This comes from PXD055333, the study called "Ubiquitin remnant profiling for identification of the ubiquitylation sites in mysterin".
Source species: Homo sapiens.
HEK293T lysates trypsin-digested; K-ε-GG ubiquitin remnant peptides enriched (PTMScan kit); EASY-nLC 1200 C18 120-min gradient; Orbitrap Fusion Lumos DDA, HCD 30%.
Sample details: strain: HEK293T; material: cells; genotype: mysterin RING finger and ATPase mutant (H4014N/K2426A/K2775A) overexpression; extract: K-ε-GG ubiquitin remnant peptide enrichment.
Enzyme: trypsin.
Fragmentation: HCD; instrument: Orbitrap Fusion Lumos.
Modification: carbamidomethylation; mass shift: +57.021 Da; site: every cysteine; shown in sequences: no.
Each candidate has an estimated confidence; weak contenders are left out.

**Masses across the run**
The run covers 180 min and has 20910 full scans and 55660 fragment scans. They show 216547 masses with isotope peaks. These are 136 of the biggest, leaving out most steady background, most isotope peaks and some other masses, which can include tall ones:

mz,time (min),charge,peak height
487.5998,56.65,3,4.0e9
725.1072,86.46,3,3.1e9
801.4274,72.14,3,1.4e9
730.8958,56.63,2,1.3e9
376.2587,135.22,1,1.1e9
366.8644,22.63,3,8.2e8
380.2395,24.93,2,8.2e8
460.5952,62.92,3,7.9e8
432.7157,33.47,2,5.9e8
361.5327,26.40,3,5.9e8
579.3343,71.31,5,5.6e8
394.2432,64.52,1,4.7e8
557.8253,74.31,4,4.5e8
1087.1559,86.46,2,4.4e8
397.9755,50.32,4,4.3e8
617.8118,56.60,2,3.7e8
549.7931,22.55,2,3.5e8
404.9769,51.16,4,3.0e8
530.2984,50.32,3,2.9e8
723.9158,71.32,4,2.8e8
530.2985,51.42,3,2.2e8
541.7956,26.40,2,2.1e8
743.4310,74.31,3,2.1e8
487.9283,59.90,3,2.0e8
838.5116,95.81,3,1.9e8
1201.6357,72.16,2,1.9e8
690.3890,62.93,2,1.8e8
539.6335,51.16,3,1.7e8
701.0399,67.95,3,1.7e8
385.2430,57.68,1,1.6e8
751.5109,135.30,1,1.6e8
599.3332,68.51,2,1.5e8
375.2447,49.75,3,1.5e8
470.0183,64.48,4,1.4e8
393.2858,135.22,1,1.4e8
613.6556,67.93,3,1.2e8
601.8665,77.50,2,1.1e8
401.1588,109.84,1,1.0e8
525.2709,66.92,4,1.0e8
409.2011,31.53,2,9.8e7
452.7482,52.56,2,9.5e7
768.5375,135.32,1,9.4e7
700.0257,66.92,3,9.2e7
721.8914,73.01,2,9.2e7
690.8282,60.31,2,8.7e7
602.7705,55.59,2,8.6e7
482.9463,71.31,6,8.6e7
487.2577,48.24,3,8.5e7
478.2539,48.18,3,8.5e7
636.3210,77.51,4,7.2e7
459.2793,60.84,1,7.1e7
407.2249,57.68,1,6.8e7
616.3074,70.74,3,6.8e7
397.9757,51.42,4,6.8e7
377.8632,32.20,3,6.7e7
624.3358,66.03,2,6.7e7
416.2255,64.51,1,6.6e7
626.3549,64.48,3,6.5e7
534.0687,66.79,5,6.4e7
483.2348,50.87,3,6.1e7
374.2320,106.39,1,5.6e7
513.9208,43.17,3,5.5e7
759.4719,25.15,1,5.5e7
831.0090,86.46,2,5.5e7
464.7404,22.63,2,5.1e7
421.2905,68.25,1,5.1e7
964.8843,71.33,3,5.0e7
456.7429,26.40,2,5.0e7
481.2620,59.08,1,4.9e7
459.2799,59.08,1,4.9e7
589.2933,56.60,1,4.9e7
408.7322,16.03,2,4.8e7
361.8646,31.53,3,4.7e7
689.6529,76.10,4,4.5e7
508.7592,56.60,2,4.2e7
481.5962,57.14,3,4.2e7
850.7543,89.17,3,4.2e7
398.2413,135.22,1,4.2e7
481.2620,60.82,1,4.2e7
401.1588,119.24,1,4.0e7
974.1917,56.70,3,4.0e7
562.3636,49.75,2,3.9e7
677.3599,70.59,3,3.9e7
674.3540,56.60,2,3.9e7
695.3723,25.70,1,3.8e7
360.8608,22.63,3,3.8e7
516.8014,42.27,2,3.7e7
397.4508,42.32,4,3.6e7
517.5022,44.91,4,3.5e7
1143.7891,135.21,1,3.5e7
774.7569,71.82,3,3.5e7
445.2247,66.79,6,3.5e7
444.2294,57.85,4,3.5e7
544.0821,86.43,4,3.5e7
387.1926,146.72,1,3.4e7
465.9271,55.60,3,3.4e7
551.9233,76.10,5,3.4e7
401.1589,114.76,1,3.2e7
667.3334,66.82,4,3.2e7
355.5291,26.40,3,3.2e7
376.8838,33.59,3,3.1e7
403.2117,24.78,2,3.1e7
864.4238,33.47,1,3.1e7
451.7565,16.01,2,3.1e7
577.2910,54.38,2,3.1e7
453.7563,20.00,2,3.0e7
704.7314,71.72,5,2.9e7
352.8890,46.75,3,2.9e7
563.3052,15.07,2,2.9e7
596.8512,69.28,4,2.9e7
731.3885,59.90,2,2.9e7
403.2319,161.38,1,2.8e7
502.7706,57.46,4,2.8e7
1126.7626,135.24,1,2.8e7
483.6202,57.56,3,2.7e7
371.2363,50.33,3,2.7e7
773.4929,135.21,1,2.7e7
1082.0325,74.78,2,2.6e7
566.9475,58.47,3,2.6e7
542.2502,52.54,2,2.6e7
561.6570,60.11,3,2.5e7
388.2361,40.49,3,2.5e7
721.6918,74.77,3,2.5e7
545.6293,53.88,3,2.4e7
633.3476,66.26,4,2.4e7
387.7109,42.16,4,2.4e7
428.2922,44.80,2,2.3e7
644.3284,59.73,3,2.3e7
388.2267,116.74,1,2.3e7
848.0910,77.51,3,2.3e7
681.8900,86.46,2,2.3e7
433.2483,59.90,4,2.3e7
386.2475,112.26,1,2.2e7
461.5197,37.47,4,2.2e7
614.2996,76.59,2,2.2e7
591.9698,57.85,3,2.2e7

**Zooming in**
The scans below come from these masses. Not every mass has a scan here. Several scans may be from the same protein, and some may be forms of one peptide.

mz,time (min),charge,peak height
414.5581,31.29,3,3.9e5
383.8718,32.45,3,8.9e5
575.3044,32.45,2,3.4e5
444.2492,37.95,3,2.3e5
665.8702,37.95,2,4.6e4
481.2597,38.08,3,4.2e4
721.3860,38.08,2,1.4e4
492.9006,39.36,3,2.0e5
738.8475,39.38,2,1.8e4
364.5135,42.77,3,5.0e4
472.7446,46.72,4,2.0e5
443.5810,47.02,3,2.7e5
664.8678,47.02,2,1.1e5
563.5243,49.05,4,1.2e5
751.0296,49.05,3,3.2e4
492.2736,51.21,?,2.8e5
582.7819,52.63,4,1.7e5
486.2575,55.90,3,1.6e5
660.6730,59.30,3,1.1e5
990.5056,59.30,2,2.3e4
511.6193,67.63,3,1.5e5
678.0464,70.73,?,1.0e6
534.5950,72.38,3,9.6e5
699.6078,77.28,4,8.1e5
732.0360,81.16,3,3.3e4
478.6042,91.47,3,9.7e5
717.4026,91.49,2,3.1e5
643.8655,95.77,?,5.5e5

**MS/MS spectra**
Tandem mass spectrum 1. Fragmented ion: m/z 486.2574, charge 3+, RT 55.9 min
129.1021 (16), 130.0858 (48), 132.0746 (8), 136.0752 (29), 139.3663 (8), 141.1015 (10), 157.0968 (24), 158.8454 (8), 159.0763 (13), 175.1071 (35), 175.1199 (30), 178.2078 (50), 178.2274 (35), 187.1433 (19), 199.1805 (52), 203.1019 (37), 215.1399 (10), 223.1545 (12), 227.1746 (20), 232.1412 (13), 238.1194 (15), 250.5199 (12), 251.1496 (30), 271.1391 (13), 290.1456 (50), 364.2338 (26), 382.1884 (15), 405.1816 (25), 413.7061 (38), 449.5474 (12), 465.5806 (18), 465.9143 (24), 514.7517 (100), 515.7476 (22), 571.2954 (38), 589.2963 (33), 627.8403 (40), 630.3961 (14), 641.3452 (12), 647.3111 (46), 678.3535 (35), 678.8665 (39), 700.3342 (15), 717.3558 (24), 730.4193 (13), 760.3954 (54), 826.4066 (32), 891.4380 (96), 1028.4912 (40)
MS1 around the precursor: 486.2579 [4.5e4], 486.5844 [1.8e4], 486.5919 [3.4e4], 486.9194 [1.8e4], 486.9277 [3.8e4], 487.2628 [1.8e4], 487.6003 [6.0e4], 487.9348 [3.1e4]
Marked peaks:
ion	m/z
a2	175.1071
y1	175.1199
int TL-28	187.1433
int LL-28	199.1805
b2	203.1019
int TL	215.1399
int LH-28	223.1545
int LL	227.1746
int LH	251.1496
y2	290.1456
int LLH	364.2338
int LHM	382.1884
y7^2+	514.7517
y8^2+	571.2954
y9^2+	627.8403
y4	647.3111
y10^2+	678.3535
y5	760.3954
y6	891.4380
y7	1028.4912
Best match: TTLLHMLK(+114.04)DDR
Certainty: very high
Other candidates: none found
From: Small COPII coat GTPase SAR1A (SAR1A, Q9NR31) (or a close relative)

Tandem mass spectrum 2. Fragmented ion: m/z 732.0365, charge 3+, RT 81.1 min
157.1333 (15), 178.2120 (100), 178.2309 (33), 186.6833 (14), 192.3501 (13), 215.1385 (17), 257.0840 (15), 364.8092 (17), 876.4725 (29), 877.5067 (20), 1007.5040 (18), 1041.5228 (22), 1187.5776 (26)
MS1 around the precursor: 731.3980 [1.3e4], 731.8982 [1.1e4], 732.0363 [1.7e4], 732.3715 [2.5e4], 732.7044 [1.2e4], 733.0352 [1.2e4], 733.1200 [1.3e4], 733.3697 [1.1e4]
Marked peaks:
ion	m/z
a2	215.1385
y6	876.4725
y7	1007.5040
b10	1187.5776
Best match: ELNARPMEVFMCSVLK(+114.04)R
Certainty: low
Other candidates: none found
From: Small COPII coat GTPase SAR1A (SAR1A, Q9NR31), if the peptide is right

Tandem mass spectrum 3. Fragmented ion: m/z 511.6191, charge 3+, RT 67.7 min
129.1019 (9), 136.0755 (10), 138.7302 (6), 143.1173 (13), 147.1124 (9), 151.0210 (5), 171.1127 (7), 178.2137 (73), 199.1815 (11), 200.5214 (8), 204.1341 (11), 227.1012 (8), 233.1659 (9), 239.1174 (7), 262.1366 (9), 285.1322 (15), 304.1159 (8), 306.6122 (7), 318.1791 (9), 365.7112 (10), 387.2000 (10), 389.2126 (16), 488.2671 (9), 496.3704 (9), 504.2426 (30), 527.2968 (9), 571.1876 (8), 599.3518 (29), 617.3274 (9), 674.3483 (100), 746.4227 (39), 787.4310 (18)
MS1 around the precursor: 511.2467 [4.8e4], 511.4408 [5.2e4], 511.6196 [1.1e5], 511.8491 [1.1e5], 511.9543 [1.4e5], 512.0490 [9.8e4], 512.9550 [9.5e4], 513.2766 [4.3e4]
Marked peaks:
ion	m/z
y1-18	129.1019
int LG-28	143.1173
y1	147.1124
int LG	171.1127
y2	204.1341
int FLG	318.1791
b3	387.2000
y4	389.2126
y5	504.2426
b5	599.3518
y6	617.3274
y7	674.3483
b6	746.4227
y8	787.4310
Best match: SGK(+114.04)LVFLGLDNAGK
Certainty: very high
Other candidates: none found
From: Small COPII coat GTPase SAR1A (SAR1A, Q9NR31)

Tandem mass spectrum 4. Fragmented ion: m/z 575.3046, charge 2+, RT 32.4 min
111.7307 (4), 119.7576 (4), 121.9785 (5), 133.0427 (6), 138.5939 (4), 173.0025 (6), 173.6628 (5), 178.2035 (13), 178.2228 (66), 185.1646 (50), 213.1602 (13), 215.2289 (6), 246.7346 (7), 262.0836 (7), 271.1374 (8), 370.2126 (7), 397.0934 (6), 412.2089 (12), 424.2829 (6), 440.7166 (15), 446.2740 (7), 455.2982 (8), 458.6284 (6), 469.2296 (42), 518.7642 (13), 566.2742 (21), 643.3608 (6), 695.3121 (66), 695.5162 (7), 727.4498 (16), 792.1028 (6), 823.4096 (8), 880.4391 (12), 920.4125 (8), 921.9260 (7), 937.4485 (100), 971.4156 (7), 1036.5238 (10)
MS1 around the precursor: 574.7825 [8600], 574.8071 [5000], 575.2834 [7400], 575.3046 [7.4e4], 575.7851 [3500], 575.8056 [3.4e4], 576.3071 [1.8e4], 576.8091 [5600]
Marked peaks:
ion	m/z
a2	185.1646
b2	213.1602
b3	455.2982
y6^2+	469.2296
y7^2+	518.7642
y4	566.2742
y5	695.3121
y6	937.4485
y7	1036.5238
Best match: LVK(+114.04)ENNYR
Certainty: very high
Other candidates: none found
From: THO complex subunit 3 (THOC3, Q96J01)

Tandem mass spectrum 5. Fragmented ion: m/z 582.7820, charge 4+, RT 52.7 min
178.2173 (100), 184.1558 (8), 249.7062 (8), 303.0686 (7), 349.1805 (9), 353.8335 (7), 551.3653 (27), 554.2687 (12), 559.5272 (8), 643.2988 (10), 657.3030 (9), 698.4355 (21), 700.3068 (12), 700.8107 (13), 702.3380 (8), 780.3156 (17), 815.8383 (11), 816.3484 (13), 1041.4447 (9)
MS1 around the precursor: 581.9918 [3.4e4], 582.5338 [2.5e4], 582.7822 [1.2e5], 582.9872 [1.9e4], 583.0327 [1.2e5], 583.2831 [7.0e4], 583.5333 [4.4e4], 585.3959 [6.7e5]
Marked peaks:
ion	m/z
y3	349.1805
b5	551.3653
b6	698.4355
y11^2+	700.3068
y11^2+ isotope	700.8107
y12^2+	780.3156
y13^2+	815.8383
y8	1041.4447
Best match: RPLLAFACDDKDGK(+114.04)YDSSR
Certainty: moderate
Other candidates: RPLLAFACDDK(+114.04)DGKYDSSR (very low)
Localization is not certain.
From: THO complex subunit 3 (THOC3, Q96J01)

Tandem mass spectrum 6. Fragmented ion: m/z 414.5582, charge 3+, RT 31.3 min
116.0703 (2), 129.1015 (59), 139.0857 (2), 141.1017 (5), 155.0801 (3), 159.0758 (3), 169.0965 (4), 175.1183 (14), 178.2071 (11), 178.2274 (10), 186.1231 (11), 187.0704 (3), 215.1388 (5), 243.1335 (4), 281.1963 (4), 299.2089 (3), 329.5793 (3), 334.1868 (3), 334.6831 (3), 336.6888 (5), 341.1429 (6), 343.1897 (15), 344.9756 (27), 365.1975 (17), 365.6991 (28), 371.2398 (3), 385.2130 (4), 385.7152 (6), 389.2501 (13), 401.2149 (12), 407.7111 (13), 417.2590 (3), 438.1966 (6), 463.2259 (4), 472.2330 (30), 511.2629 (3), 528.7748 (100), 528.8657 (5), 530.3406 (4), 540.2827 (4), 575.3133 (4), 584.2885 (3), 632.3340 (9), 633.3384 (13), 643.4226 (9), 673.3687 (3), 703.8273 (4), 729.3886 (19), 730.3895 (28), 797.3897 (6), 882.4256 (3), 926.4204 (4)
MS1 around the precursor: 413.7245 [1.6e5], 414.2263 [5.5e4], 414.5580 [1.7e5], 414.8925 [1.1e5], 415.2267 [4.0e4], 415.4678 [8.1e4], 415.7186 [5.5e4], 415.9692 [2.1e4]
Marked peaks:
ion	m/z
b3-18^2+	141.1017
b2-17	169.0965
y1	175.1183
b2	186.1231
int LE-28	215.1388
int LE	243.1335
b3-18	281.1963
b3	299.2089
y5-18^2+	334.1868
y5^2+	343.1897
y3	401.2149
y6^2+	407.7111
y7-18^2+	463.2259
y7^2+	472.2330
int EQRP	511.2629
y8^2+	528.7748
y4-17	540.2827
y6-17	797.3897
Best match: GKLEEQRPER
Certainty: very high
Other candidates: none found
From: Translationally-controlled tumor protein (TPT1, P13693)

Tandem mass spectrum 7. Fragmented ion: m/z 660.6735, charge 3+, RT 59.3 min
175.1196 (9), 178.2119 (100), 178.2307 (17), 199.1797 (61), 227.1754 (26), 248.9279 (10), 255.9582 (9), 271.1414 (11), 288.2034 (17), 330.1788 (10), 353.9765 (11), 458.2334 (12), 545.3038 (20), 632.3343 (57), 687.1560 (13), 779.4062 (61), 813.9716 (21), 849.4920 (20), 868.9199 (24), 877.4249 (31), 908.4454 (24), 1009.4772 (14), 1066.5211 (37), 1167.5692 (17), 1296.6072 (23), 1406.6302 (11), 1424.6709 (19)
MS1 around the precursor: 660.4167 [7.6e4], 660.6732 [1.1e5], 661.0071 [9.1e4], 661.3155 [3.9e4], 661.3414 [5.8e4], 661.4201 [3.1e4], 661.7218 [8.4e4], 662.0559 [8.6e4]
Marked peaks:
ion	m/z
y1	175.1196
a2	199.1797
b2	227.1754
y2	288.2034
int SK(+114.04)	330.1788
int SK(+114.04)Q	458.2334
y4	545.3038
y5	632.3343
y6	779.4062
y14-17^2+	868.9199
y14^2+	877.4249
y7	908.4454
y9	1066.5211
y10	1167.5692
y11	1296.6072
y12	1424.6709
Best match: LLSK(+114.04)QETGTEFSQELR
Certainty: very high
Other candidates: none found
From: IQ calmodulin-binding motif-containing protein 1 (IQCB1, Q15051)

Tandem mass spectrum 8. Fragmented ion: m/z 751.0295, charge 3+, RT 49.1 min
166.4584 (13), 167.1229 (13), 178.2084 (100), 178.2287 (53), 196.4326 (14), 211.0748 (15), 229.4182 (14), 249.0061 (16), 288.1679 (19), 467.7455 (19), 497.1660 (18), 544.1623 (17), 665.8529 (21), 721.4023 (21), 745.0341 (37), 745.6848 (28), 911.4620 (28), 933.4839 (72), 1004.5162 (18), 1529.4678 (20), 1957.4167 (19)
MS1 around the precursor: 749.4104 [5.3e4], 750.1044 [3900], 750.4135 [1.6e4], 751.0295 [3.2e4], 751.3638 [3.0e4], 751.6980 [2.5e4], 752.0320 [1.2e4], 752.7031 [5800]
Marked peaks:
ion	m/z
y6	721.4023
precursor-18^3+	745.0341
y15^2+	911.4620
y8	933.4839
y17^2+	1004.5162
Best match: QDGESYKNPGK(+114.04)PDGVNYIR
Certainty: low
Other candidates: QDGESYK(+114.04)NPGKPDGVNYIR (very low)
Localization is not certain.
From: Junctional adhesion molecule C (JAM3, Q9BX67), if the peptide is right

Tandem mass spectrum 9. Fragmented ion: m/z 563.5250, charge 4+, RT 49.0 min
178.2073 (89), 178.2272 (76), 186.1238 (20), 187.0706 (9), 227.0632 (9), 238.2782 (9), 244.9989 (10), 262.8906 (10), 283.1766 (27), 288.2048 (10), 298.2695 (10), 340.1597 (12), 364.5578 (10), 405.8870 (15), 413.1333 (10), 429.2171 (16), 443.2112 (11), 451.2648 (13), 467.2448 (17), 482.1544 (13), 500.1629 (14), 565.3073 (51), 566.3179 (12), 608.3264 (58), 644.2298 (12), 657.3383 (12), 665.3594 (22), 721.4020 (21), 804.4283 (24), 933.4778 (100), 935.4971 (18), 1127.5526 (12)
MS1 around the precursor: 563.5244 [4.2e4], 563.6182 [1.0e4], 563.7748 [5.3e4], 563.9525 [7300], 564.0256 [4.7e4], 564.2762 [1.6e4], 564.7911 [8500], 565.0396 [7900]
Marked peaks:
ion	m/z
int GK	186.1238
int GE	187.0706
b2-17	227.0632
int PGK	283.1766
y2	288.2048
y11^3+	405.8870
b4-17	413.1333
y3	451.2648
y8^2+	467.2448
b5-17	500.1629
y4	565.3073
y11^2+	608.3264
y12^2+	665.3594
y6	721.4020
y8	933.4778
Best match: QDGESYK(+114.04)NPGKPDGVNYIR
Certainty: high
Other candidates: none found
From: Junctional adhesion molecule C (JAM3, Q9BX67)

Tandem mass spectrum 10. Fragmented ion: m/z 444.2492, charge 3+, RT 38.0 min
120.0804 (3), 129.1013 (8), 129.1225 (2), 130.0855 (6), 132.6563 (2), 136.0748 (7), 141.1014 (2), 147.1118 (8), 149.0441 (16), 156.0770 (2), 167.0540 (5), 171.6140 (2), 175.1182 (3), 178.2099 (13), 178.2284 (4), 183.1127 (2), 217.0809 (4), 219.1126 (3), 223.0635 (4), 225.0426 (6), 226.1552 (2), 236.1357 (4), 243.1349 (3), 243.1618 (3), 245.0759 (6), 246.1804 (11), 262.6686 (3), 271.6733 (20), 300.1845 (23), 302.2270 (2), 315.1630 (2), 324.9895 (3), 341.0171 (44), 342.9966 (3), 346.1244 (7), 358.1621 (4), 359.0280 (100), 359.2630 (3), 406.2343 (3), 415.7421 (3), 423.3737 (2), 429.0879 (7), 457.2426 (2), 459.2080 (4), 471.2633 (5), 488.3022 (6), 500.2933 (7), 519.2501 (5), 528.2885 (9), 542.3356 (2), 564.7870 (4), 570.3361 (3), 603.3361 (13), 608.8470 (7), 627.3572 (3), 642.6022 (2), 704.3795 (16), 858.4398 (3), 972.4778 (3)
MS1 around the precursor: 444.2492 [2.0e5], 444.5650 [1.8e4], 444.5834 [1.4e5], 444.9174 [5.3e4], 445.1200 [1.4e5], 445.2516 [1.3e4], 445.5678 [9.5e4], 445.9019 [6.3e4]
Marked peaks:
ion	m/z
y1-18	129.1013
y1-17	130.0855
y1	147.1118
y2	246.1804
y3	359.2630
y4	488.3022
a3	500.2933
b3	528.2885
y5	603.3361
b4	627.3572
y6	704.3795
b7	972.4778
Best match: RK(+114.04)EVTDEIVK
Certainty: very high
Other candidates: none found
From: Tryptophan--tRNA ligase, cytoplasmic (WARS1, P23381)

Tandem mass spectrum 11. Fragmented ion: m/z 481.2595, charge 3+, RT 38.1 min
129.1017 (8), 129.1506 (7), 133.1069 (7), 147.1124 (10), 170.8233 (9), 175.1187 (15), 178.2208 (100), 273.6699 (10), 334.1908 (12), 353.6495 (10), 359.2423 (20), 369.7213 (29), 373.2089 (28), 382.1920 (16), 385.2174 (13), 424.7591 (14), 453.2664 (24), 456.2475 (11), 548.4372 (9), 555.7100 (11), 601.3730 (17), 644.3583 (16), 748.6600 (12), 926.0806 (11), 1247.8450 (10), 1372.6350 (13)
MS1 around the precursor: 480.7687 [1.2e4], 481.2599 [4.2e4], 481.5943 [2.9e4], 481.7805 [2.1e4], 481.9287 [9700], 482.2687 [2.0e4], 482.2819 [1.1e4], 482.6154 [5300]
Marked peaks:
ion	m/z
y1-18	129.1017
y1	147.1124
y3	373.2089
b3	385.2174
y6	644.3583
Best match: K(+114.04)AASQPTSLAPEK
Certainty: high
Other candidates: none found
From: Membrane-bound acylglycerophosphatidylinositol O-acyltransferase MBOAT7 (MBOAT7, Q96N66)

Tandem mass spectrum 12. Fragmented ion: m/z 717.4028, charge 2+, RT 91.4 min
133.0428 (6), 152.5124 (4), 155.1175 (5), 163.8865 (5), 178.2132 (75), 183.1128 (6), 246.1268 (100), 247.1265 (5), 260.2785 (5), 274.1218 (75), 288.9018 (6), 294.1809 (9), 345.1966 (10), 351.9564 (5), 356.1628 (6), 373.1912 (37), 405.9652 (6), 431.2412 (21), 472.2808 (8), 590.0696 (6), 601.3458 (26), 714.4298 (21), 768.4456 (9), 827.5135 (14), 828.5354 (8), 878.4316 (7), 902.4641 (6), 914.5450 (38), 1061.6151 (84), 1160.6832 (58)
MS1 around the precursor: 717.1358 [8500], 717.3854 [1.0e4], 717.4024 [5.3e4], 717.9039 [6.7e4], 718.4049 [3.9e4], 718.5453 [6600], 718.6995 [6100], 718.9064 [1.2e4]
Marked peaks:
ion	m/z
a1	133.0428
a2	246.1268
b2	274.1218
y2	294.1809
a3	345.1966
b3	373.1912
y3	431.2412
y5	601.3458
y6	714.4298
y7	827.5135
y8	914.5450
y9	1061.6151
y10	1160.6832
Best match: CLVFSLIGLHFK
Certainty: very high
Other candidates: none found
From: Protein mago nashi homolog 2 (MAGOHB, Q96A72) (or a close relative)

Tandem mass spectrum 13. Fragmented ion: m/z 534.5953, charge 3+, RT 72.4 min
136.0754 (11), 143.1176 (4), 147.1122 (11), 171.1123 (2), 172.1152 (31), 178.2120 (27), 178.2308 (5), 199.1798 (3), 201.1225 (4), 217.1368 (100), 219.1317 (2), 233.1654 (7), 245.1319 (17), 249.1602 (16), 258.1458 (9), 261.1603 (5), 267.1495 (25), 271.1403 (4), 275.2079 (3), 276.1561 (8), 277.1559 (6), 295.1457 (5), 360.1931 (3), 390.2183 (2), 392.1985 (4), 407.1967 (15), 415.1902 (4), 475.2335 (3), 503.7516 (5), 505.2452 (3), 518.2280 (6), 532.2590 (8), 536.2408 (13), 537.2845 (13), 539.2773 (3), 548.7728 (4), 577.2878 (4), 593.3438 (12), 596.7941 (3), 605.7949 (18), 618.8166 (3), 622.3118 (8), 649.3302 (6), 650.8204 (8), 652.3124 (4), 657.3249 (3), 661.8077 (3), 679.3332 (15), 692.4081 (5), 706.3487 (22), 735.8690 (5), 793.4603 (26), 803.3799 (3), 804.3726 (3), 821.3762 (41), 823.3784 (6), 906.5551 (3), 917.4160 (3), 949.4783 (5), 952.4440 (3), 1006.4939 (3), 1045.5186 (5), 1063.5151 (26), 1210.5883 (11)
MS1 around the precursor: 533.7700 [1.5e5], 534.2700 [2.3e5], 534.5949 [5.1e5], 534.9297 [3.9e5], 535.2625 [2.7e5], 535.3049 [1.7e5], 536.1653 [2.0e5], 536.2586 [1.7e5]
Marked peaks:
ion	m/z
int GL-28	143.1176
y1	147.1122
int GL	171.1123
a2	217.1368
int IF-28	233.1654
b2	245.1319
y2-18	258.1458
int IF	261.1603
int FF-28	267.1495
y2	276.1561
int FF	295.1457
int FK(+114.04)	390.2183
b3	392.1985
y3	407.1967
int FK(+114.04)D	505.2452
y4-18	518.2280
y8^2+	532.2590
y4	536.2408
int FFK(+114.04)	537.2845
b4	539.2773
y9-18^2+	596.7941
y9^2+	605.7949
y5	649.3302
int FFK(+114.04)D	652.3124
y10^2+	679.3332
y6	706.3487
y11^2+	735.8690
y7	821.3762
y8-18	1045.5186
y8	1063.5151
y9	1210.5883
Best match: MIFFK(+114.04)DGLEMEK
Certainty: very high
Other candidates: none found
From: Translationally-controlled tumor protein (TPT1, P13693)

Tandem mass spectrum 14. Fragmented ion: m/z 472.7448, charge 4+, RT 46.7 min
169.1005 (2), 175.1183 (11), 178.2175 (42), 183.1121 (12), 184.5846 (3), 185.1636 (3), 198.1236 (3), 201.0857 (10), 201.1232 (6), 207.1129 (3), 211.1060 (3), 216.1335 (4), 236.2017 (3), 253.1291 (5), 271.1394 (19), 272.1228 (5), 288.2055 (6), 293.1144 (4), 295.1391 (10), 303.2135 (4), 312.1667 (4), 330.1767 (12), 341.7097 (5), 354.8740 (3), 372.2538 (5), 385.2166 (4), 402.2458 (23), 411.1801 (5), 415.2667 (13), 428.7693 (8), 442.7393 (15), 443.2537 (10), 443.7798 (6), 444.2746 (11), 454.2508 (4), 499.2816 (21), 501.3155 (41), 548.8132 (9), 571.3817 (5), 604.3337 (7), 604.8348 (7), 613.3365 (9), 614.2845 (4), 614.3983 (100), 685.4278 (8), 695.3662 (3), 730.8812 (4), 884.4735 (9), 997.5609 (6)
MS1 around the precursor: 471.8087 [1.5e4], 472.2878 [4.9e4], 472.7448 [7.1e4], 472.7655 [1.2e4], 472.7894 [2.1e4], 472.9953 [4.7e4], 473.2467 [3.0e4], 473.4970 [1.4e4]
Marked peaks:
ion	m/z
y1	175.1183
a2	201.1232
b2-18	211.1060
int AEA	272.1228
y2	303.2135
y4^2+	341.7097
y6^2+	442.7393
y7^2+	499.2816
y8^2+	548.8132
y9-18^2+	604.3337
y9-18^2+ isotope	604.8348
y9^2+	613.3365
y6	884.4735
y7	997.5609
Best match: EVAEAYEVLSDK(+114.04)HKR
Certainty: high
Other candidates: none found
From: DnaJ homolog subfamily B member 2 (DNAJB2, P25686)

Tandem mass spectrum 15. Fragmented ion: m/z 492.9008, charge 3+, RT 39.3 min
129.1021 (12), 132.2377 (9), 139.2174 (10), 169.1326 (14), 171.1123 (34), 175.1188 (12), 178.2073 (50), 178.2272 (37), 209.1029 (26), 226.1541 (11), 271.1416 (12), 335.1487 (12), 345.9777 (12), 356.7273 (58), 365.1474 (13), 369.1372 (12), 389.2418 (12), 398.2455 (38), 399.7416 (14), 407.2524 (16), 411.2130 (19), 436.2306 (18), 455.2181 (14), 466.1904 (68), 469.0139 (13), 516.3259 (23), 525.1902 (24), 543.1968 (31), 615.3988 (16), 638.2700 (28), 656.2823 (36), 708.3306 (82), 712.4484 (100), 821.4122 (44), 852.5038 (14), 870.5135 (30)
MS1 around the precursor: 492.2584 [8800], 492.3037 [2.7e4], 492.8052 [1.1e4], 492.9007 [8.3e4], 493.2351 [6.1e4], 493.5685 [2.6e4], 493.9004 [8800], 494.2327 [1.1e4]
Marked peaks:
ion	m/z
y1	175.1188
b2	209.1029
y2	335.1487
b3	369.1372
y5^2+	411.2130
y3	466.1904
b5-18	525.1902
b5	543.1968
b6-18	638.2700
b6	656.2823
y4	708.3306
y5	821.4122
Best match: HACSSIIK(+114.04)MCR
Certainty: very high
Other candidates: none found
From: Exportin-5 (XPO5, Q9HAV4)

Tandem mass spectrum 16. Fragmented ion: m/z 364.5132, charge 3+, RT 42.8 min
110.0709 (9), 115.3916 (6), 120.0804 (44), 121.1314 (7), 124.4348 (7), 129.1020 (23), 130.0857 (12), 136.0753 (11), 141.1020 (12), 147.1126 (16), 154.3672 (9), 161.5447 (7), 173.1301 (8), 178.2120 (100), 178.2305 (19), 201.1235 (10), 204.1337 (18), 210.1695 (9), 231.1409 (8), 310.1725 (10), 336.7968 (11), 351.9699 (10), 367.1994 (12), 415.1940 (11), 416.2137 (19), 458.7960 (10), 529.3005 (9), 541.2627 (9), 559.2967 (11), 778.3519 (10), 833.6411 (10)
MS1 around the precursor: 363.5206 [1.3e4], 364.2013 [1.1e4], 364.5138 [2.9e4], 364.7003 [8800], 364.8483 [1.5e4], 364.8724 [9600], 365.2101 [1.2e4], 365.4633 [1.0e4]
Marked peaks: none made
Best match: no confident match

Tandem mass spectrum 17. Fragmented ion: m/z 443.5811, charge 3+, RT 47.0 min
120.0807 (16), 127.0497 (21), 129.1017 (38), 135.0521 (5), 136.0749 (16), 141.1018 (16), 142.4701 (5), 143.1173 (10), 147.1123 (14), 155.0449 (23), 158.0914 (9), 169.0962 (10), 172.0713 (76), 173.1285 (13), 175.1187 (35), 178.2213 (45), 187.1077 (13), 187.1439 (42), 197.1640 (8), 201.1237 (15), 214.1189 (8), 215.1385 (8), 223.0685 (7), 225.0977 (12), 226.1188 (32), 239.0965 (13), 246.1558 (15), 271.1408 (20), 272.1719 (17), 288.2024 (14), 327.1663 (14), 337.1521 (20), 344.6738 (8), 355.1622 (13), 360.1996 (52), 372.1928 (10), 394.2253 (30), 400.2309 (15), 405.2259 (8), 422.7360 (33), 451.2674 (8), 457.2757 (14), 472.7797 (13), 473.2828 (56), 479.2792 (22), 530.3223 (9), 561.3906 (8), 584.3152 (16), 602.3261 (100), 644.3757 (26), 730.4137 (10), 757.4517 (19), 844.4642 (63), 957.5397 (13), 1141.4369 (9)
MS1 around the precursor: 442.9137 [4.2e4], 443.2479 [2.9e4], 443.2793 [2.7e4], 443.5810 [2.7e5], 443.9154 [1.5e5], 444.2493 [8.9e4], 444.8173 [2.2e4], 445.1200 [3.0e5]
Marked peaks:
ion	m/z
b2-17	155.0449
y1-17	158.0914
b2	172.0713
int VT-28	173.1285
y1	175.1187
int TL-28	187.1439
int VT	201.1237
int NV	214.1189
int TL	215.1385
y2	246.1558
b3	271.1408
b4-17	355.1622
y3	360.1996
b4	372.1928
y6^2+	422.7360
int TLK(+114.04)	457.2757
y4	473.2828
y7^2+	479.2792
y5-18	584.3152
y5	602.3261
y6	844.4642
y7	957.5397
Best match: GNVTLK(+114.04)ELNAR
Certainty: very high
Other candidates: none found
From: Small COPII coat GTPase SAR1A (SAR1A, Q9NR31)

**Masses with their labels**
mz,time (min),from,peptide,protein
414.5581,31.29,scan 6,GKLEEQRPER,TPT1
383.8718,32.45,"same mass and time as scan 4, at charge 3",LVK(+114.04)ENNYR,THOC3
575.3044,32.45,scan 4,LVK(+114.04)ENNYR,THOC3
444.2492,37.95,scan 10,RK(+114.04)EVTDEIVK,WARS1
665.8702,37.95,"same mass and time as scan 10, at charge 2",RK(+114.04)EVTDEIVK,WARS1
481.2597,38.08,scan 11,K(+114.04)AASQPTSLAPEK,MBOAT7
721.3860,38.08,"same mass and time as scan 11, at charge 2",K(+114.04)AASQPTSLAPEK,MBOAT7
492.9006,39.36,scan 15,HACSSIIK(+114.04)MCR,XPO5
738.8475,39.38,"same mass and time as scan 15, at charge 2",HACSSIIK(+114.04)MCR,XPO5
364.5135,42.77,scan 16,not assigned,-
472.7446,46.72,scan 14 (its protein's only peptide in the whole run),EVAEAYEVLSDK(+114.04)HKR,DNAJB2 (rests on one peptide)
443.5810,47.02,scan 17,GNVTLK(+114.04)ELNAR,SAR1A
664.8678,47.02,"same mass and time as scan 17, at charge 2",GNVTLK(+114.04)ELNAR,SAR1A
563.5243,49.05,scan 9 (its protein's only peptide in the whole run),QDGESYK(+114.04)NPGKPDGVNYIR,JAM3 (rests on one peptide)
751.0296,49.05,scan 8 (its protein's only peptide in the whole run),QDGESYKNPGK(+114.04)PDGVNYIR (only a guess),"JAM3, if the peptide is right (rests on one peptide)"
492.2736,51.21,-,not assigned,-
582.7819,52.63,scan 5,RPLLAFACDDKDGK(+114.04)YDSSR (site uncertain),THOC3
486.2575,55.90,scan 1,TTLLHMLK(+114.04)DDR,SAR1A (or a close relative)
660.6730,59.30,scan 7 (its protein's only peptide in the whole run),LLSK(+114.04)QETGTEFSQELR,IQCB1 (rests on one peptide)
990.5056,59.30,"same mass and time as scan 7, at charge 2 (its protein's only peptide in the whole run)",LLSK(+114.04)QETGTEFSQELR,IQCB1 (rests on one peptide)
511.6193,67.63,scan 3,SGK(+114.04)LVFLGLDNAGK,SAR1A
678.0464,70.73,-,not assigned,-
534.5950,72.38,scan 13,MIFFK(+114.04)DGLEMEK,TPT1
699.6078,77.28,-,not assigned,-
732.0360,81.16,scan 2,ELNARPMEVFMCSVLK(+114.04)R (uncertain),"SAR1A, if the peptide is right"
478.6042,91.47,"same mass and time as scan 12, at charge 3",CLVFSLIGLHFK,MAGOHB (or a close relative)
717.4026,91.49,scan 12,CLVFSLIGLHFK,MAGOHB (or a close relative)
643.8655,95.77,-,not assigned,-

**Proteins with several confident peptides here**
- Scans 1, 3 and 17: 3 peptides of Small COPII coat GTPase SAR1A (SAR1A, Q9NR31). These scans cover residues 25-49 and 161-171 of its 198 residues. 1 of the peptides could also come from a close relative. Scan 2 may belong here too.
- Scans 4 and 5: 2 peptides of THO complex subunit 3 (THOC3, Q96J01). These scans cover residues 89-96 and 319-337 of its 351 residues.
- Scans 6 and 13: 2 peptides of Translationally-controlled tumor protein (TPT1, P13693). These scans cover residues 101-110 and 160-171 of its 172 residues.